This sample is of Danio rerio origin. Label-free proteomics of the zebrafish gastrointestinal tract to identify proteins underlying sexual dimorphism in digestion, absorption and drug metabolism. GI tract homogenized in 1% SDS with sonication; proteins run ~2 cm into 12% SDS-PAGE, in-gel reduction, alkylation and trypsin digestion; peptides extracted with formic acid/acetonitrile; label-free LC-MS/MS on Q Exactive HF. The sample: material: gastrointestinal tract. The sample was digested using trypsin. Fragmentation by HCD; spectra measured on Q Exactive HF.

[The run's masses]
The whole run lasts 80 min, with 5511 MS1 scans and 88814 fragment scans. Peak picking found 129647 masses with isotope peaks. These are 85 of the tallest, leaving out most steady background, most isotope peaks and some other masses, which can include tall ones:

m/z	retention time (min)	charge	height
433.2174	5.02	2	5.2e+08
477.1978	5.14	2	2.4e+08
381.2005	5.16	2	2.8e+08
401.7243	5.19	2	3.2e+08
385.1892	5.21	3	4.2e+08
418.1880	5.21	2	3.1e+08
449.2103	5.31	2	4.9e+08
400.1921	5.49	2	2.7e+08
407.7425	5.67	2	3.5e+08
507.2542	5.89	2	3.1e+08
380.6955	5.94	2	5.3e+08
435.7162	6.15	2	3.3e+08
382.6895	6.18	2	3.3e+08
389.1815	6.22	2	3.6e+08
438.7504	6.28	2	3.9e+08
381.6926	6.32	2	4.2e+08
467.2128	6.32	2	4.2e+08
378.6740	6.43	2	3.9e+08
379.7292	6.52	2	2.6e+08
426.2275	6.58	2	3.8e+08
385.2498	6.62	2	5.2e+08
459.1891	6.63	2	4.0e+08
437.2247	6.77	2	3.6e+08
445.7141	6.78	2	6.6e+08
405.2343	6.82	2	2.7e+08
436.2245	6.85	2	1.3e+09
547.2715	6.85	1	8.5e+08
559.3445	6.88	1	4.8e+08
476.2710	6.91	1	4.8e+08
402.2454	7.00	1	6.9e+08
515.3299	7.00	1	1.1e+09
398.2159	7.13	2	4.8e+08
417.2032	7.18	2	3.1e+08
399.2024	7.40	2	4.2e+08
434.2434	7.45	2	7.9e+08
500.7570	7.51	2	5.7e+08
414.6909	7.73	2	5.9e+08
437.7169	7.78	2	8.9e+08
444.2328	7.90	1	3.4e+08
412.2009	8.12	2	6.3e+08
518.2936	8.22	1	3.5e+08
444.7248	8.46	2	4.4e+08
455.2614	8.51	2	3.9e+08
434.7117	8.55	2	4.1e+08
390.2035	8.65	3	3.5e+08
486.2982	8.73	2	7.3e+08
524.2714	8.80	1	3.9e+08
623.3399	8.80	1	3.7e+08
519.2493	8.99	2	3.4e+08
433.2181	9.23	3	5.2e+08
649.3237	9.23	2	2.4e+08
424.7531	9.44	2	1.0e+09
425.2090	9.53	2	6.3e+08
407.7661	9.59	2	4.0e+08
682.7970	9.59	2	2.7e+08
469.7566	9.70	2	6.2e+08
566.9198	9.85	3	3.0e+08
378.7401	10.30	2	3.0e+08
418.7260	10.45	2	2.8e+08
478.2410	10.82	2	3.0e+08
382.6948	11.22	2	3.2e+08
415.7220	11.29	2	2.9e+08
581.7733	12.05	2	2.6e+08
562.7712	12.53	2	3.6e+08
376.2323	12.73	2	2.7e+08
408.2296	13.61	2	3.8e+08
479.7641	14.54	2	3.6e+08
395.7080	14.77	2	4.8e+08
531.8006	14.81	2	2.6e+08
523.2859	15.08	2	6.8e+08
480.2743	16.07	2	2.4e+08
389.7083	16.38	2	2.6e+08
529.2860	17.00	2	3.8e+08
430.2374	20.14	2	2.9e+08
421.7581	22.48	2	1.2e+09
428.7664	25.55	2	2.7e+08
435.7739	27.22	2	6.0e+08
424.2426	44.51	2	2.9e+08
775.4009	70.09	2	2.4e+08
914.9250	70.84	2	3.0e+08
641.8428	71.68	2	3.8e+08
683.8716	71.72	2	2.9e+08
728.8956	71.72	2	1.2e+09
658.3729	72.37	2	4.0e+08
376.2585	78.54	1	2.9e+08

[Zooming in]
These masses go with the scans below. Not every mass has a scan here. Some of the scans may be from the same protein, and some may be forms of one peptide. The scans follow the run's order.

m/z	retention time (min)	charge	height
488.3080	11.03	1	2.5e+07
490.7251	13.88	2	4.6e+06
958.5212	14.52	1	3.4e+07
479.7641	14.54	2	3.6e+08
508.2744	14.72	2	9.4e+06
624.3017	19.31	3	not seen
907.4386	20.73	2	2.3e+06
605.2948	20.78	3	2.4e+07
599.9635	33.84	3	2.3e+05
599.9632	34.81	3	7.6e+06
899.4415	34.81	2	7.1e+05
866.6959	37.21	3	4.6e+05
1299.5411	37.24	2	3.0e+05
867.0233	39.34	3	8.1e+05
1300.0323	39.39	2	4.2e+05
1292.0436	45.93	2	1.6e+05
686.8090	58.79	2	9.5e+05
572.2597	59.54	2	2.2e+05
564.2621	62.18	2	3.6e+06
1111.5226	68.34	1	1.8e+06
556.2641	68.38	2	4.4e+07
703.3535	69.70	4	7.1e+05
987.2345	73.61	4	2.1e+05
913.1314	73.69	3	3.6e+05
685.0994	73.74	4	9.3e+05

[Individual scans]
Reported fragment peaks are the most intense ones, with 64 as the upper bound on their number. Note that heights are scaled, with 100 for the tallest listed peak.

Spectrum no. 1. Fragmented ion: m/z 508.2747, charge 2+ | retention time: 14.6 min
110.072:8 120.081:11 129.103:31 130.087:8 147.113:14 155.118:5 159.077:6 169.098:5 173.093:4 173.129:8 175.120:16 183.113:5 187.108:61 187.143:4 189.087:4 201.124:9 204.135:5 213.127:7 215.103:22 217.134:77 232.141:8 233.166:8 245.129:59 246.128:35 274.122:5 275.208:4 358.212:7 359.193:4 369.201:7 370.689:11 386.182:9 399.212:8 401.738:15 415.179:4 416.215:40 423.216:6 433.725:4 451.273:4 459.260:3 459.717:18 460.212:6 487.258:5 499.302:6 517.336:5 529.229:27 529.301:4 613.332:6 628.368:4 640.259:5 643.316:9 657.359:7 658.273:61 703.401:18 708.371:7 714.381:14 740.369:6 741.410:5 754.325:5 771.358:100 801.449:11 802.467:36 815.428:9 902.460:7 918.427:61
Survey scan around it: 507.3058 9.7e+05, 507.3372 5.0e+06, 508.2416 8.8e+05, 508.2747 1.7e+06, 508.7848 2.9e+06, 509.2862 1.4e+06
Fragment assignments:
  129.103 y1-H2O
  130.087 y1-NH3
  147.113 y1
  173.129 a2
  183.113 b2-H2O
  201.124 b2
  359.193 b4
  399.212 y8-H2O 2+
  416.215 b5
  459.260 a6
  487.258 b6
  529.301 y4
  657.359 y6
  714.381 y7
  815.428 y8
  902.460 y9
Rank 1: LSTGGALPD(cam)K 40%

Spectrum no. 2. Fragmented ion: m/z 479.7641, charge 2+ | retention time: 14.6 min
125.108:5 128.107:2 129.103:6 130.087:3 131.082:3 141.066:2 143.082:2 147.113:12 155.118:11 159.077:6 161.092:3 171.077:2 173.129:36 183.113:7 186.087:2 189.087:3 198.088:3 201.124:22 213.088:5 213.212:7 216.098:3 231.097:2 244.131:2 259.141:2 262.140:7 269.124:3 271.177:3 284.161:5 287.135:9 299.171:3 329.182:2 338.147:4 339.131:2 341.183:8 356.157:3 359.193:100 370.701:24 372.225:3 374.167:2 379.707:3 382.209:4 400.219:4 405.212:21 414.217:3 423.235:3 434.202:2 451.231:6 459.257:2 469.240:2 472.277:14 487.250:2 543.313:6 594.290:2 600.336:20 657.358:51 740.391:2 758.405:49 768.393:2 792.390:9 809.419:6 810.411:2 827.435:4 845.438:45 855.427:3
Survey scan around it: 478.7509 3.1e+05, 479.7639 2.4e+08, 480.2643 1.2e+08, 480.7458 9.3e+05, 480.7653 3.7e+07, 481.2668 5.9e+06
Fragment assignments:
  129.103 y1-H2O
  130.087 y1-NH3
  131.082 internal TG-CO
  141.066 internal TG-H2O
  147.113 y1
  159.077 internal TG
  161.092 internal ST-CO
  171.077 internal ST-H2O
  173.129 a2
  183.113 b2-H2O
  186.087 internal GGA
  189.087 internal ST
  198.088 internal TGG-H2O
  201.124 b2
  213.088 internal PD
  216.098 internal TGG
  244.131 y2-H2O
  262.140 y2
  284.161 b3-H2O
  287.135 internal TGGA
  299.171 internal GGAL
  329.182 y7 2+
  341.183 b4-H2O
  359.193 b4
  370.701 y8-H2O 2+
  379.707 y8 2+
  414.217 y9-H2O 2+
  459.257 a6
  469.240 b6-H2O
  472.277 y4
  487.250 b6
  543.313 y5
  600.336 b7
  657.358 y7
  740.391 y8-H2O
  758.405 y8
  827.435 y9-H2O
  845.438 y9
Rank 1: LSTGGALPDK 99%

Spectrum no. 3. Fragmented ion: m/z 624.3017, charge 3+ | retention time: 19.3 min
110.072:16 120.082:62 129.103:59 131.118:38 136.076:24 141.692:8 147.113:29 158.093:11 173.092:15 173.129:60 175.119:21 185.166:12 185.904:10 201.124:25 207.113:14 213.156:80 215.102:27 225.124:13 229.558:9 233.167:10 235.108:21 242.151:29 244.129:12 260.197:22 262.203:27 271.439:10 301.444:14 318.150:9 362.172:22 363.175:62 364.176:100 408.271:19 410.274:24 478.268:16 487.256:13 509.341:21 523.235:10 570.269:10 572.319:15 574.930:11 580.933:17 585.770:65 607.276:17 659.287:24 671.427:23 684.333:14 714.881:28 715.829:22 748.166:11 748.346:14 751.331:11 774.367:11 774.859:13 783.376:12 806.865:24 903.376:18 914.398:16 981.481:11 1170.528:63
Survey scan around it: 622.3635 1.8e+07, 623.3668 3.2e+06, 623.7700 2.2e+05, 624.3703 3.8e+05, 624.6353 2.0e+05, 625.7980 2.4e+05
Fragment assignments:
  110.072 immonium H
  158.093 y1-NH3
  175.119 y1
  225.124 b2-NH3
  242.151 b2
  523.235 y4
  585.770 y10 2+
  659.287 y11 2+
  684.333 b6-NH3
  715.829 y12 2+
  806.865 y14-NH3 2+
  903.376 y7
  1170.528 y10
Rank 1: LQQALM(ox)PAVDH(cam)ATC(cam)SR 25%; LQQALM(ox)PAVD(cam)HATC(cam)SR 10%
These differ only in where the modification sits.

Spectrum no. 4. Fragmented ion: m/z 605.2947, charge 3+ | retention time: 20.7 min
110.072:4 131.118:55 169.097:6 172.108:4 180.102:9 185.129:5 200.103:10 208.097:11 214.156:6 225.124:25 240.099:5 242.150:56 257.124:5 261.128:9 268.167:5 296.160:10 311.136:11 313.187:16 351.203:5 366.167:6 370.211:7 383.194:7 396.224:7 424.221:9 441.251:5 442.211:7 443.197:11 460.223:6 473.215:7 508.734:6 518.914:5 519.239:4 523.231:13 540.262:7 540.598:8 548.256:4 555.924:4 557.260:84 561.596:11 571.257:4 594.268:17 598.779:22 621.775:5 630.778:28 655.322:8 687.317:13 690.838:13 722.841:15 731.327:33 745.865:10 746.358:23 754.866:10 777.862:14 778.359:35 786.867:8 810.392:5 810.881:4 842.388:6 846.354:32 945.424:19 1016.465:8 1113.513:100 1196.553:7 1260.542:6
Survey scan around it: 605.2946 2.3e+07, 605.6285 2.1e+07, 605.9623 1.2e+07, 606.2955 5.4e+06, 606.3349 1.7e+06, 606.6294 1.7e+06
Fragment assignments:
  110.072 immonium H
  169.097 internal PA
  172.108 internal QA-CO
  185.129 internal AL
  200.103 internal QA
  214.156 a2
  225.124 b2-NH3
  242.150 b2
  257.124 internal QQ
  261.128 internal LM(ox)
  268.167 internal PAV
  313.187 internal QAL
  366.167 y6 2+
  370.211 b3
  383.194 internal PAVD
  424.221 b4-NH3
  441.251 b4
  460.223 internal QALM(ox)
  473.215 y8 2+
  508.734 y9 2+
  523.231 y4
  548.256 y10-H2O 2+
  557.260 y10 2+
  594.268 y5
  598.779 y11-CH4SO 2+
  621.775 y11-H2O 2+
  630.778 y11 2+
  655.322 y12-CH4SO 2+
  687.317 y12 2+
  690.838 y13-CH4SO 2+
  722.841 y13 2+
  731.327 y6
  754.866 y14-CH4SO 2+
  777.862 y14-H2O 2+
  778.359 y14-NH3 2+
  786.867 y14 2+
  842.388 y15-NH3 2+
  846.354 y7
  945.424 y8
  1016.465 y9
  1113.513 y10
  1196.553 y11-CH4SO
  1260.542 y11
Rank 1: LQQALM(ox)PAVDHATC(cam)SR 99%

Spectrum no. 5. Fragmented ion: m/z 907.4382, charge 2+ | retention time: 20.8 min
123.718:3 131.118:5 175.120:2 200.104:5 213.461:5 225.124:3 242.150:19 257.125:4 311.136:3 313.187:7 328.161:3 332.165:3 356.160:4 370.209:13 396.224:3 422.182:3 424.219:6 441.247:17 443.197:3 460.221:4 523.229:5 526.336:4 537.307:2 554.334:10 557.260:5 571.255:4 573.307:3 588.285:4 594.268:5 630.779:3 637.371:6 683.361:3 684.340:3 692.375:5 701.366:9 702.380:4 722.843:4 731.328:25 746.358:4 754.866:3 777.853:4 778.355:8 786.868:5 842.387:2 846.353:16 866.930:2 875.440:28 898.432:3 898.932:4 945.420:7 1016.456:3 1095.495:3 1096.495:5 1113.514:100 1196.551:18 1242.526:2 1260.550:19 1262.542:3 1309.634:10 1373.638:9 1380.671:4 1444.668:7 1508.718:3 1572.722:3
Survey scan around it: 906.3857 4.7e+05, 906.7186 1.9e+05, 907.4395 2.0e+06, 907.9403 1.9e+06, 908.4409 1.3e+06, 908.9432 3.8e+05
Same neutral mass as scan 4, at another charge and at about the same time. Shared peaks include scan 4's y8, y9, y10, y10 2+, y11, y11 2+, y13 2+ and y14 2+.
Fragment assignments:
  175.120 y1
  200.104 internal QA
  225.124 b2-NH3
  242.150 b2
  257.125 internal QQ
  313.187 internal QAL
  328.161 internal QQA
  332.165 internal ALM(ox)
  370.209 b3
  422.182 y3
  424.219 b4-NH3
  441.247 b4
  460.221 internal QALM(ox)
  523.229 y4
  526.336 a5
  537.307 b5-NH3
  554.334 b5
  557.260 y10 2+
  594.268 y5
  630.779 y11 2+
  637.371 b6-CH4SO
  683.361 b6-H2O
  684.340 b6-NH3
  701.366 b6
  722.843 y13 2+
  731.328 y6
  754.866 y14-CH4SO 2+
  778.355 y14-NH3 2+
  786.868 y14 2+
  842.387 y15-NH3 2+
  846.353 y7
  875.440 precursor-CH4SO 2+
  898.432 precursor-H2O 2+
  898.932 precursor-NH3 2+
  945.420 y8
  1016.456 y9
  1095.495 y10-H2O
  1096.495 y10-NH3
  1113.514 y10
  1196.551 y11-CH4SO
  1260.550 y11
  1309.634 y12-CH4SO
  1373.638 y12
  1380.671 y13-CH4SO
  1444.668 y13
  1572.722 y14
Rank 1: LQQALM(ox)PAVDHATC(cam)SR 99%

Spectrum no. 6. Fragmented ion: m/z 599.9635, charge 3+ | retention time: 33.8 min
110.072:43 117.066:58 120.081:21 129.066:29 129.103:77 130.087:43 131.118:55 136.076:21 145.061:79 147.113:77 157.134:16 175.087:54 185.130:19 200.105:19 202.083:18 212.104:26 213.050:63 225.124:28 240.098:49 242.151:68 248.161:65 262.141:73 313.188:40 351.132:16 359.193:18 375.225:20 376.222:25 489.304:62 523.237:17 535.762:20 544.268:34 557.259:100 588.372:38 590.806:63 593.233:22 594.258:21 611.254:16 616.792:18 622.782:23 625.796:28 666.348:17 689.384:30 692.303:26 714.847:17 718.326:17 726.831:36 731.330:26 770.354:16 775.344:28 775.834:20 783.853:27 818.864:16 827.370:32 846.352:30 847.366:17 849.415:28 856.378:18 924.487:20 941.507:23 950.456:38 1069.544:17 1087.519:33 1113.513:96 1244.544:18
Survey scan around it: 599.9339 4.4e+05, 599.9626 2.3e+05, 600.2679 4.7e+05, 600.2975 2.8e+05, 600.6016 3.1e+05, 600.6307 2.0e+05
Against scan 5, the neutral mass is about 15.99 Da lighter. Shared peaks include that scan's b2, y4, y5, y6, y7, y10 and y10 2+. Shifted by that mass, divided by the ion's charge: that scan's y11 to 1244.544, y11 2+ to 622.782, y13 2+ to 714.847.
Fragment assignments:
  110.072 immonium H
  225.124 b2-NH3
  242.151 b2
  313.188 internal QAL
  523.237 y4
  557.259 y10 2+
  594.258 y5
  622.782 y11 2+
  714.847 y13 2+
  731.330 y6
  770.354 y14-NH3 2+
  846.352 y7
  1113.513 y10
  1244.544 y11
Rank 1: LQQALMPAVDHATC(cam)SR 99%

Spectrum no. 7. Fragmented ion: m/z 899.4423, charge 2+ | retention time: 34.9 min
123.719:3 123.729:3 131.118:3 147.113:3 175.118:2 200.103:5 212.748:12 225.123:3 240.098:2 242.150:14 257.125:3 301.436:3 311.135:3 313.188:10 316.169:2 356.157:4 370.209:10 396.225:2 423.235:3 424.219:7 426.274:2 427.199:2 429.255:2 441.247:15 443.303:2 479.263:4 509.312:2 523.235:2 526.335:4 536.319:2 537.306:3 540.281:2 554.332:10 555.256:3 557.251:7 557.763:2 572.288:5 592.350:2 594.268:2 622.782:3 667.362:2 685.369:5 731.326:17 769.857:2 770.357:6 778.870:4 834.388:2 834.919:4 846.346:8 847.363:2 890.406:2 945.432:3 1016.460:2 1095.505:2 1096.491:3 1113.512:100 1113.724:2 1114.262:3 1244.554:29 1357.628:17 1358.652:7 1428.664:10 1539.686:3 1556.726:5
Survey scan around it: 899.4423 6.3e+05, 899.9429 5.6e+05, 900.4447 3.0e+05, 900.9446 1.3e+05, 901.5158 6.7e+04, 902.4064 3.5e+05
Same neutral mass as scan 6, in a different charge state. Recurring here: that scan's y4, y5, y6, y7, y10, y10 2+, y11 and y11 2+.
Fragment assignments:
  175.118 y1
  200.103 internal QA
  225.123 b2-NH3
  242.150 b2
  257.125 internal QQ
  313.188 internal QAL
  316.169 internal ALM
  370.209 b3
  423.235 b4-H2O
  424.219 b4-NH3
  441.247 b4
  523.235 y4
  526.335 a5
  536.319 b5-H2O
  537.306 b5-NH3
  554.332 b5
  557.251 y10 2+
  594.268 y5
  622.782 y11 2+
  667.362 b6-H2O
  685.369 b6
  731.326 y6
  769.857 y14-H2O 2+
  770.357 y14-NH3 2+
  778.870 y14 2+
  834.388 y15-NH3 2+
  846.346 y7
  945.432 y8
  1016.460 y9
  1095.505 y10-H2O
  1096.491 y10-NH3
  1113.512 y10
  1244.554 y11
  1357.628 y12
  1428.664 y13
  1539.686 y14-NH3
  1556.726 y14
Rank 1: LQQALMPAVDHATC(cam)SR 99%

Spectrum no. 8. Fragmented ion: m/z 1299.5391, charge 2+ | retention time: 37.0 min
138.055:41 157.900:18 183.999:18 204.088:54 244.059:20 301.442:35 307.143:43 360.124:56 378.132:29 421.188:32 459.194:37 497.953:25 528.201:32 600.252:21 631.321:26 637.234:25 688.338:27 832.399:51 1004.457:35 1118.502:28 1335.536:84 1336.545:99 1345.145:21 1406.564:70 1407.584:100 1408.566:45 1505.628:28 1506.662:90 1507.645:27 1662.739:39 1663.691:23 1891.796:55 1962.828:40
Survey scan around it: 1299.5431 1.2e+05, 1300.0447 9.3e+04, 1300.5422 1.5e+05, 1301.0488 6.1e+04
Fragment assignments:
  307.143 y2
  360.124 b3-H2O
  378.132 b3
  421.188 y3
  459.194 b4-H2O
  631.321 y5
  637.234 b5
  688.338 y6
  832.399 y8
  1004.457 y10
  1118.502 y11
  1335.536 y13
  1336.545 y13 isotope
  1406.564 y14
  1505.628 y15
Rank 1: ETM(ox)VC(cam)AGGDGVVAGC(cam)NGDSGGPLNC(cam)K 90%

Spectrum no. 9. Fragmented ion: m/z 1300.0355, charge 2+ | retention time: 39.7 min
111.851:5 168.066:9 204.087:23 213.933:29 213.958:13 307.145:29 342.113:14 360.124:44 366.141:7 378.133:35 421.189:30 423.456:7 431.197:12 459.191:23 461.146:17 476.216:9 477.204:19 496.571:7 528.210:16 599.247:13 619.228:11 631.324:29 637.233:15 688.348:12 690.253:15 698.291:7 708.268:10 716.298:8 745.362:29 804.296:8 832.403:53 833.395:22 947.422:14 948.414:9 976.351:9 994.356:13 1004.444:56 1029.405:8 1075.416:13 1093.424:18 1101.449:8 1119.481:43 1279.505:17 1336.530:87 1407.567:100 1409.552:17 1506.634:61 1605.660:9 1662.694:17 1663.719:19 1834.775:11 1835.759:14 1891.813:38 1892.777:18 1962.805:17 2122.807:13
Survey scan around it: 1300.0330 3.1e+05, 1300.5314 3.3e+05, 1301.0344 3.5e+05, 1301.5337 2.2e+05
Compared with scan 8, this peptide measures about 0.99 Da heavier. Recurring here: that scan's b3, b5, y2, y3, y5, y6, y8 and y10. Moved by the same mass: that scan's y11 to 1119.481, y13 to 1336.530, y14 to 1407.567, y15 to 1506.634.
Fragment assignments:
  307.145 y2
  360.124 b3-H2O
  378.133 b3
  421.189 y3
  459.191 b4-H2O
  477.204 b4
  619.228 b5-H2O
  631.324 y5
  637.233 b5
  688.348 y6
  690.253 b6-H2O
  708.268 b6
  745.362 y7
  804.296 b8-H2O
  832.403 y8
  947.422 y9
  976.351 b10-H2O
  994.356 b10
  1004.444 y10
  1075.416 b11-H2O
  1093.424 b11
  1101.449 y11-H2O
  1119.481 y11
  1279.505 y12
  1336.530 y13
  1407.567 y14
  1506.634 y15
  1662.694 y17
  1834.775 y19
  1891.813 y20
  1962.805 y21
Rank 1: ETM(ox)VC(cam)AGGDGVVAGC(cam)N(deam)GDSGGPLNC(cam)K 99%

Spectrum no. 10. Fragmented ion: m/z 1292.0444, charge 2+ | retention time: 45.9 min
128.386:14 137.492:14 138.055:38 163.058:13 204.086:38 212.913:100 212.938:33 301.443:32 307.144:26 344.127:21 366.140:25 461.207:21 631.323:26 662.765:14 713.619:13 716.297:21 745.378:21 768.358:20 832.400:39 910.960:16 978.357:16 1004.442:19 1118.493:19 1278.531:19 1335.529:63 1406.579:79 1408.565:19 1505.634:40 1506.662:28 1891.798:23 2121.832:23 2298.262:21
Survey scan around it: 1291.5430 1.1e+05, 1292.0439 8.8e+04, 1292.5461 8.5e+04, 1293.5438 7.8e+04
Fragment assignments:
  307.144 y2
  344.127 b3-H2O
  461.207 b4
  631.323 y5
  745.378 y7
  832.400 y8
  978.357 b10
  1004.442 y10
  1118.493 y11
  1278.531 y12
  1335.529 y13
  1406.579 y14
  1505.634 y15
  2121.832 y22
Rank 1: ETMVC(cam)AGGDGVVAGC(cam)NGDSGGPLNC(cam)K picked at isotope +1 90%

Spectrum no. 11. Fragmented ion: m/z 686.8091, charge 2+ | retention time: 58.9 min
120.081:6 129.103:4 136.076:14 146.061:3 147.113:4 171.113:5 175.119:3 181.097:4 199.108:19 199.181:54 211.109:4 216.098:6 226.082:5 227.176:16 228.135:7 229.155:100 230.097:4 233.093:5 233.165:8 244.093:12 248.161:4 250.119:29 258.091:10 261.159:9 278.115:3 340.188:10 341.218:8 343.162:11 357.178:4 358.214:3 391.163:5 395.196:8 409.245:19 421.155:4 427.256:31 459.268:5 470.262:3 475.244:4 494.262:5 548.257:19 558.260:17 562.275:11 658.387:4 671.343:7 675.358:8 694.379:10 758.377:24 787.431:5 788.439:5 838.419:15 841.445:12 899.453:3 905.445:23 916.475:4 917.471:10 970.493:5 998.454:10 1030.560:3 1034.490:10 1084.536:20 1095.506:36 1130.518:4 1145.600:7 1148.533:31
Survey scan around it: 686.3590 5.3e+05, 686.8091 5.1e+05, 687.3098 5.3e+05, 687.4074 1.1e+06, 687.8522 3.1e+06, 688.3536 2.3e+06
Fragment assignments:
  136.076 immonium Y
  175.119 y1
  250.119 a2
  278.115 b2
  421.155 internal YPC(cam)
  475.244 y4
  548.257 y9 2+
  562.275 y5
  675.358 y6
  838.419 y7
  998.454 y8
  1095.506 y9
Rank 1: NYPC(cam)YISGWGR 99%

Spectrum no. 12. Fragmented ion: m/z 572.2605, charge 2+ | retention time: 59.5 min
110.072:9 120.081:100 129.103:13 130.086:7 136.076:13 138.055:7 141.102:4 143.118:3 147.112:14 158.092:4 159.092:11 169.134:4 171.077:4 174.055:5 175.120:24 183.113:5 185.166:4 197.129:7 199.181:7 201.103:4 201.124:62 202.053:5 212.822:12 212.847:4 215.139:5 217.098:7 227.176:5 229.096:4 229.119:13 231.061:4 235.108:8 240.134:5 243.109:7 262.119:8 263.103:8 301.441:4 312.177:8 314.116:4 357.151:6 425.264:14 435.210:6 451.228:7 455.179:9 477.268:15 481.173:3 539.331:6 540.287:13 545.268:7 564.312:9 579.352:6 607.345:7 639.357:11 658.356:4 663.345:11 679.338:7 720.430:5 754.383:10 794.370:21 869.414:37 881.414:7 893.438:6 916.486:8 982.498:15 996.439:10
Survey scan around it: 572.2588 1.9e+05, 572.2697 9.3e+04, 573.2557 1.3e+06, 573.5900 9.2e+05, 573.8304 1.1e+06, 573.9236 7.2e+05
Fragment assignments:
  120.081 immonium F
  129.103 y1-H2O
  130.086 y1-NH3
  147.112 y1
  159.092 immonium W
  235.108 a2
  263.103 b2
  477.268 y5
  481.173 b3
  663.345 y6
  881.414 y7
  996.439 y8
Rank 1: FDW(diox)WGSSVK 75%

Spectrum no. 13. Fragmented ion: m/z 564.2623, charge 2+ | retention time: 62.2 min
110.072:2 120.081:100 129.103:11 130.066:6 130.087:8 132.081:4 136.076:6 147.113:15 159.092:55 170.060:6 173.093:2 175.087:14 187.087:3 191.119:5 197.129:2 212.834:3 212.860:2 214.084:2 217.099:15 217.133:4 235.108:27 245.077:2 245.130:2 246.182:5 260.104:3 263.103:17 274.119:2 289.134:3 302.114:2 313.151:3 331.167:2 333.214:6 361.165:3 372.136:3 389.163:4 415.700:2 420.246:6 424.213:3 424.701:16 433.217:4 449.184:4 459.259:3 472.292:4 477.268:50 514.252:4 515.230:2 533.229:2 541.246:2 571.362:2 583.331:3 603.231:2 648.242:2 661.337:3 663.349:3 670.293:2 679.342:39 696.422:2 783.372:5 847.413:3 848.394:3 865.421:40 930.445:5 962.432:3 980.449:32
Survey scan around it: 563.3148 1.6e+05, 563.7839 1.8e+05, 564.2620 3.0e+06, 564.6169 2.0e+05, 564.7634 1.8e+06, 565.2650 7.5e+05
Fragment assignments:
  120.081 immonium F
  129.103 y1-H2O
  130.087 y1-NH3
  147.113 y1
  159.092 immonium W
  235.108 a2
  246.182 y2
  260.104 internal W(ox)G
  263.103 b2
  274.119 internal DW-CO
  302.114 internal DW
  331.167 y6-H2O 2+
  333.214 y3
  361.165 internal WW(ox)-CO
  389.163 internal WW(ox)
  420.246 y4
  424.213 y7-H2O 2+
  424.701 y7-NH3 2+
  433.217 y7 2+
  449.184 b3
  459.259 y5-H2O
  477.268 y5
  661.337 y6-H2O
  679.342 y6
  847.413 y7-H2O
  848.394 y7-NH3
  865.421 y7
  962.432 y8-H2O
  980.449 y8
Rank 1: FDWW(ox)GSSVK 75%

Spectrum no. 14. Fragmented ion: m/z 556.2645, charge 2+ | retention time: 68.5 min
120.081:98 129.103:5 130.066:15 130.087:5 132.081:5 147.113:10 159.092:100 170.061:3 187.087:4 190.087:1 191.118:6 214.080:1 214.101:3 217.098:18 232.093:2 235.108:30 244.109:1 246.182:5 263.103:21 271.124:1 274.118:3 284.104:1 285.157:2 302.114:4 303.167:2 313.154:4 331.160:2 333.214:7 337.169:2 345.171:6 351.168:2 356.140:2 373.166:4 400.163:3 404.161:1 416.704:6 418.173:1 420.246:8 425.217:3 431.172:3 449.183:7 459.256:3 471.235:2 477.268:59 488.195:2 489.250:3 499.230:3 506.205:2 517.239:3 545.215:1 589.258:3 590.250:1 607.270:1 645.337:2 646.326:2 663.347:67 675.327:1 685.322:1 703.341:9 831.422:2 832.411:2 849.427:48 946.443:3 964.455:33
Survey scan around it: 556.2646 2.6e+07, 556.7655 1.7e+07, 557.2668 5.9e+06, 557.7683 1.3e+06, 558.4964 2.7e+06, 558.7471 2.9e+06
Fragment assignments:
  120.081 immonium F
  129.103 y1-H2O
  130.087 y1-NH3
  147.113 y1
  159.092 immonium W
  232.093 internal GSS
  235.108 a2
  244.109 internal WG
  246.182 y2
  263.103 b2
  274.118 internal DW-CO
  302.114 internal DW
  331.160 internal GSSV
  333.214 y3
  345.171 internal WW-CO
  373.166 internal WW
  416.704 y7-NH3 2+
  418.173 internal WGSS
  420.246 y4
  425.217 y7 2+
  431.172 b3-H2O
  449.183 b3
  459.256 y5-H2O
  477.268 y5
  488.195 internal DWW
  545.215 internal DWWG
  645.337 y6-H2O
  646.326 y6-NH3
  663.347 y6
  831.422 y7-H2O
  849.427 y7
  946.443 y8-H2O
  964.455 y8
Rank 1: FDWWGSSVK 99%

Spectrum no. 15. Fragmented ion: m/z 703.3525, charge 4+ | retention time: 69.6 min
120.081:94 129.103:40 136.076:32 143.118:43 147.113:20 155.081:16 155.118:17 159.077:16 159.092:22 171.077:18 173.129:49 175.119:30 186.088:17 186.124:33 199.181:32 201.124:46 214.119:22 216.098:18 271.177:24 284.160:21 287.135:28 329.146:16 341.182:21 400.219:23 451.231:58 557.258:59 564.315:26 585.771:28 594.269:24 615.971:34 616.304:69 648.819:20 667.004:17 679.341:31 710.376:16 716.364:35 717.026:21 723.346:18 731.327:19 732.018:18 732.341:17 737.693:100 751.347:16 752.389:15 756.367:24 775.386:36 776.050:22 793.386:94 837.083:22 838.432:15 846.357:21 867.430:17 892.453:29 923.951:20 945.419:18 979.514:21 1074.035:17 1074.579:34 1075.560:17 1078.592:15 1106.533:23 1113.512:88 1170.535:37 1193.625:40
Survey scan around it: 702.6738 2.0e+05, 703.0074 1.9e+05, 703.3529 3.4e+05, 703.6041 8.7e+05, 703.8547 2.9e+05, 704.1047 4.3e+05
Fragment assignments: no assignments
Rank 1: no confident match

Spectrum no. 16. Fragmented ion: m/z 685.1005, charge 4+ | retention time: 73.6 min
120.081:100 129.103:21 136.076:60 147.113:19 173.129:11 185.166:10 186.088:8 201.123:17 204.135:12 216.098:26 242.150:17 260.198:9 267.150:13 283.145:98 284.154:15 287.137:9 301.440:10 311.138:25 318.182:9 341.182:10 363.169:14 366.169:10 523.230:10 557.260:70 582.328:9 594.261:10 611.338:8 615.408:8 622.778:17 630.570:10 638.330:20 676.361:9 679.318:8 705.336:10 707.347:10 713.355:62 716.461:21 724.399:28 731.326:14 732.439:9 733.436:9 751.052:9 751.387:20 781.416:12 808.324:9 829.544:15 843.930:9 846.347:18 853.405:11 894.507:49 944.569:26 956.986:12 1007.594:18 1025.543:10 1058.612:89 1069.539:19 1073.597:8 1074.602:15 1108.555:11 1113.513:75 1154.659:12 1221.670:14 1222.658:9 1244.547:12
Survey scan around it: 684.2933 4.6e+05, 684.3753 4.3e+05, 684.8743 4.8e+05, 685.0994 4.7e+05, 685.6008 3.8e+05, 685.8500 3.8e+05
Against scan 7, the neutral mass is about 939.50 Da heavier. Recurring here: that scan's y4, y5, y6, y7, y10, y10 2+, y11 and y11 2+.
Fragment assignments:
  173.129 a2
  186.088 internal GGA
  201.123 b2
  216.098 internal TGG
  242.150 internal GAL
  287.137 internal TGGA
  341.182 b4-H2O
  366.169 y6 2+
  523.230 y4
  557.260 y10 2+
  582.328 b7-H2O
  594.261 y5
  622.778 y11 2+
  679.318 y12 2+
  713.355 y19 3+
  731.326 y6
  751.052 y20 3+
  751.387 y20 3+ isotope
  846.347 y7
  1069.539 y19 2+
  1113.513 y10
  1244.547 y11
Rank 1: LSTGGALPDKLQQALMPAVDHATC(cam)SR 90%

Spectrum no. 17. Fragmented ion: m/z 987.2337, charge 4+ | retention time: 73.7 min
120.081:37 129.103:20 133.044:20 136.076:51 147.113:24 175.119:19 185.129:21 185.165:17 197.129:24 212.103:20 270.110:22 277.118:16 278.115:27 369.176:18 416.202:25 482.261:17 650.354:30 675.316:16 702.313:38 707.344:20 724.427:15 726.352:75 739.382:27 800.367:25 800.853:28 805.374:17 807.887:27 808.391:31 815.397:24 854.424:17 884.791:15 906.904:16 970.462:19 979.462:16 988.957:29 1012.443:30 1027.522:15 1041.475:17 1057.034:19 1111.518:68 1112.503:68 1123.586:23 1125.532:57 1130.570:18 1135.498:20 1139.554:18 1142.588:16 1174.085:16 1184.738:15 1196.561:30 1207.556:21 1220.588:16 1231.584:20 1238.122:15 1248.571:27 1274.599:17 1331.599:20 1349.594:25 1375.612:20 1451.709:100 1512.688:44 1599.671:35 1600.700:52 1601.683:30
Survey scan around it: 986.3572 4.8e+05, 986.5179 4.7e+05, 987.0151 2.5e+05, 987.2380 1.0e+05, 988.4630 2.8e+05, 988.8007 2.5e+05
Fragment assignments: no assignments
Rank 1: no reliable match

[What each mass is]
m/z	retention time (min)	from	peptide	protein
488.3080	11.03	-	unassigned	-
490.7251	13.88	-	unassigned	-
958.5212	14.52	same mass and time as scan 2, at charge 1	LSTGGALPDK	ela3l
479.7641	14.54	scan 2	LSTGGALPDK	ela3l
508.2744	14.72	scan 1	LSTGGALPD(cam)K (only a guess)	ela3l, if the peptide is right
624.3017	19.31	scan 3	LQQALM(ox)PAVDH(cam)ATC(cam)SR (only a guess)	ela3l, if the peptide is right
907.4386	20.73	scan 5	LQQALM(ox)PAVDHATC(cam)SR	ela3l
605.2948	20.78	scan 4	LQQALM(ox)PAVDHATC(cam)SR	ela3l
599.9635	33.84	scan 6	LQQALMPAVDHATC(cam)SR	ela3l
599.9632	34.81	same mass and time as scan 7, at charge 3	LQQALMPAVDHATC(cam)SR	ela3l
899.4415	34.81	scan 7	LQQALMPAVDHATC(cam)SR	ela3l
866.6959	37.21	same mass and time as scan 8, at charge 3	ETM(ox)VC(cam)AGGDGVVAGC(cam)NGDSGGPLNC(cam)K	ela3l
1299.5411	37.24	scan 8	ETM(ox)VC(cam)AGGDGVVAGC(cam)NGDSGGPLNC(cam)K	ela3l
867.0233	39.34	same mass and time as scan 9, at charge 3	ETM(ox)VC(cam)AGGDGVVAGC(cam)N(deam)GDSGGPLNC(cam)K	ela3l
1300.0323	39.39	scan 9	ETM(ox)VC(cam)AGGDGVVAGC(cam)N(deam)GDSGGPLNC(cam)K	ela3l
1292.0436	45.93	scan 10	ETMVC(cam)AGGDGVVAGC(cam)NGDSGGPLNC(cam)K picked at isotope +1	ela3l
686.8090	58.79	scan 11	NYPC(cam)YISGWGR	ela3l
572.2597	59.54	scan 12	FDW(diox)WGSSVK (uncertain)	ela3l, if the peptide is right
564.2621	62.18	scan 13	FDWW(ox)GSSVK (uncertain)	ela3l, if the peptide is right
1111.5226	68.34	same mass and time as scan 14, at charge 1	FDWWGSSVK	ela3l
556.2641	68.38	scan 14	FDWWGSSVK	ela3l
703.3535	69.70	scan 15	unassigned	-
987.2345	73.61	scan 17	unassigned	-
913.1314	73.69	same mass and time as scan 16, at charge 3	LSTGGALPDKLQQALMPAVDHATC(cam)SR	ela3l
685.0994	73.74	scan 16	LSTGGALPDKLQQALMPAVDHATC(cam)SR	ela3l

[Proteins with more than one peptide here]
- Scans 2, 4, 5, 6, 7, 8, 9, 10, 11, 14 and 16: 6 peptides of Ela3l protein (ela3l, Q504D4). These scans cover residues 84-155 of its 201 residues. Scans 1, 3, 12 and 13 may belong here too.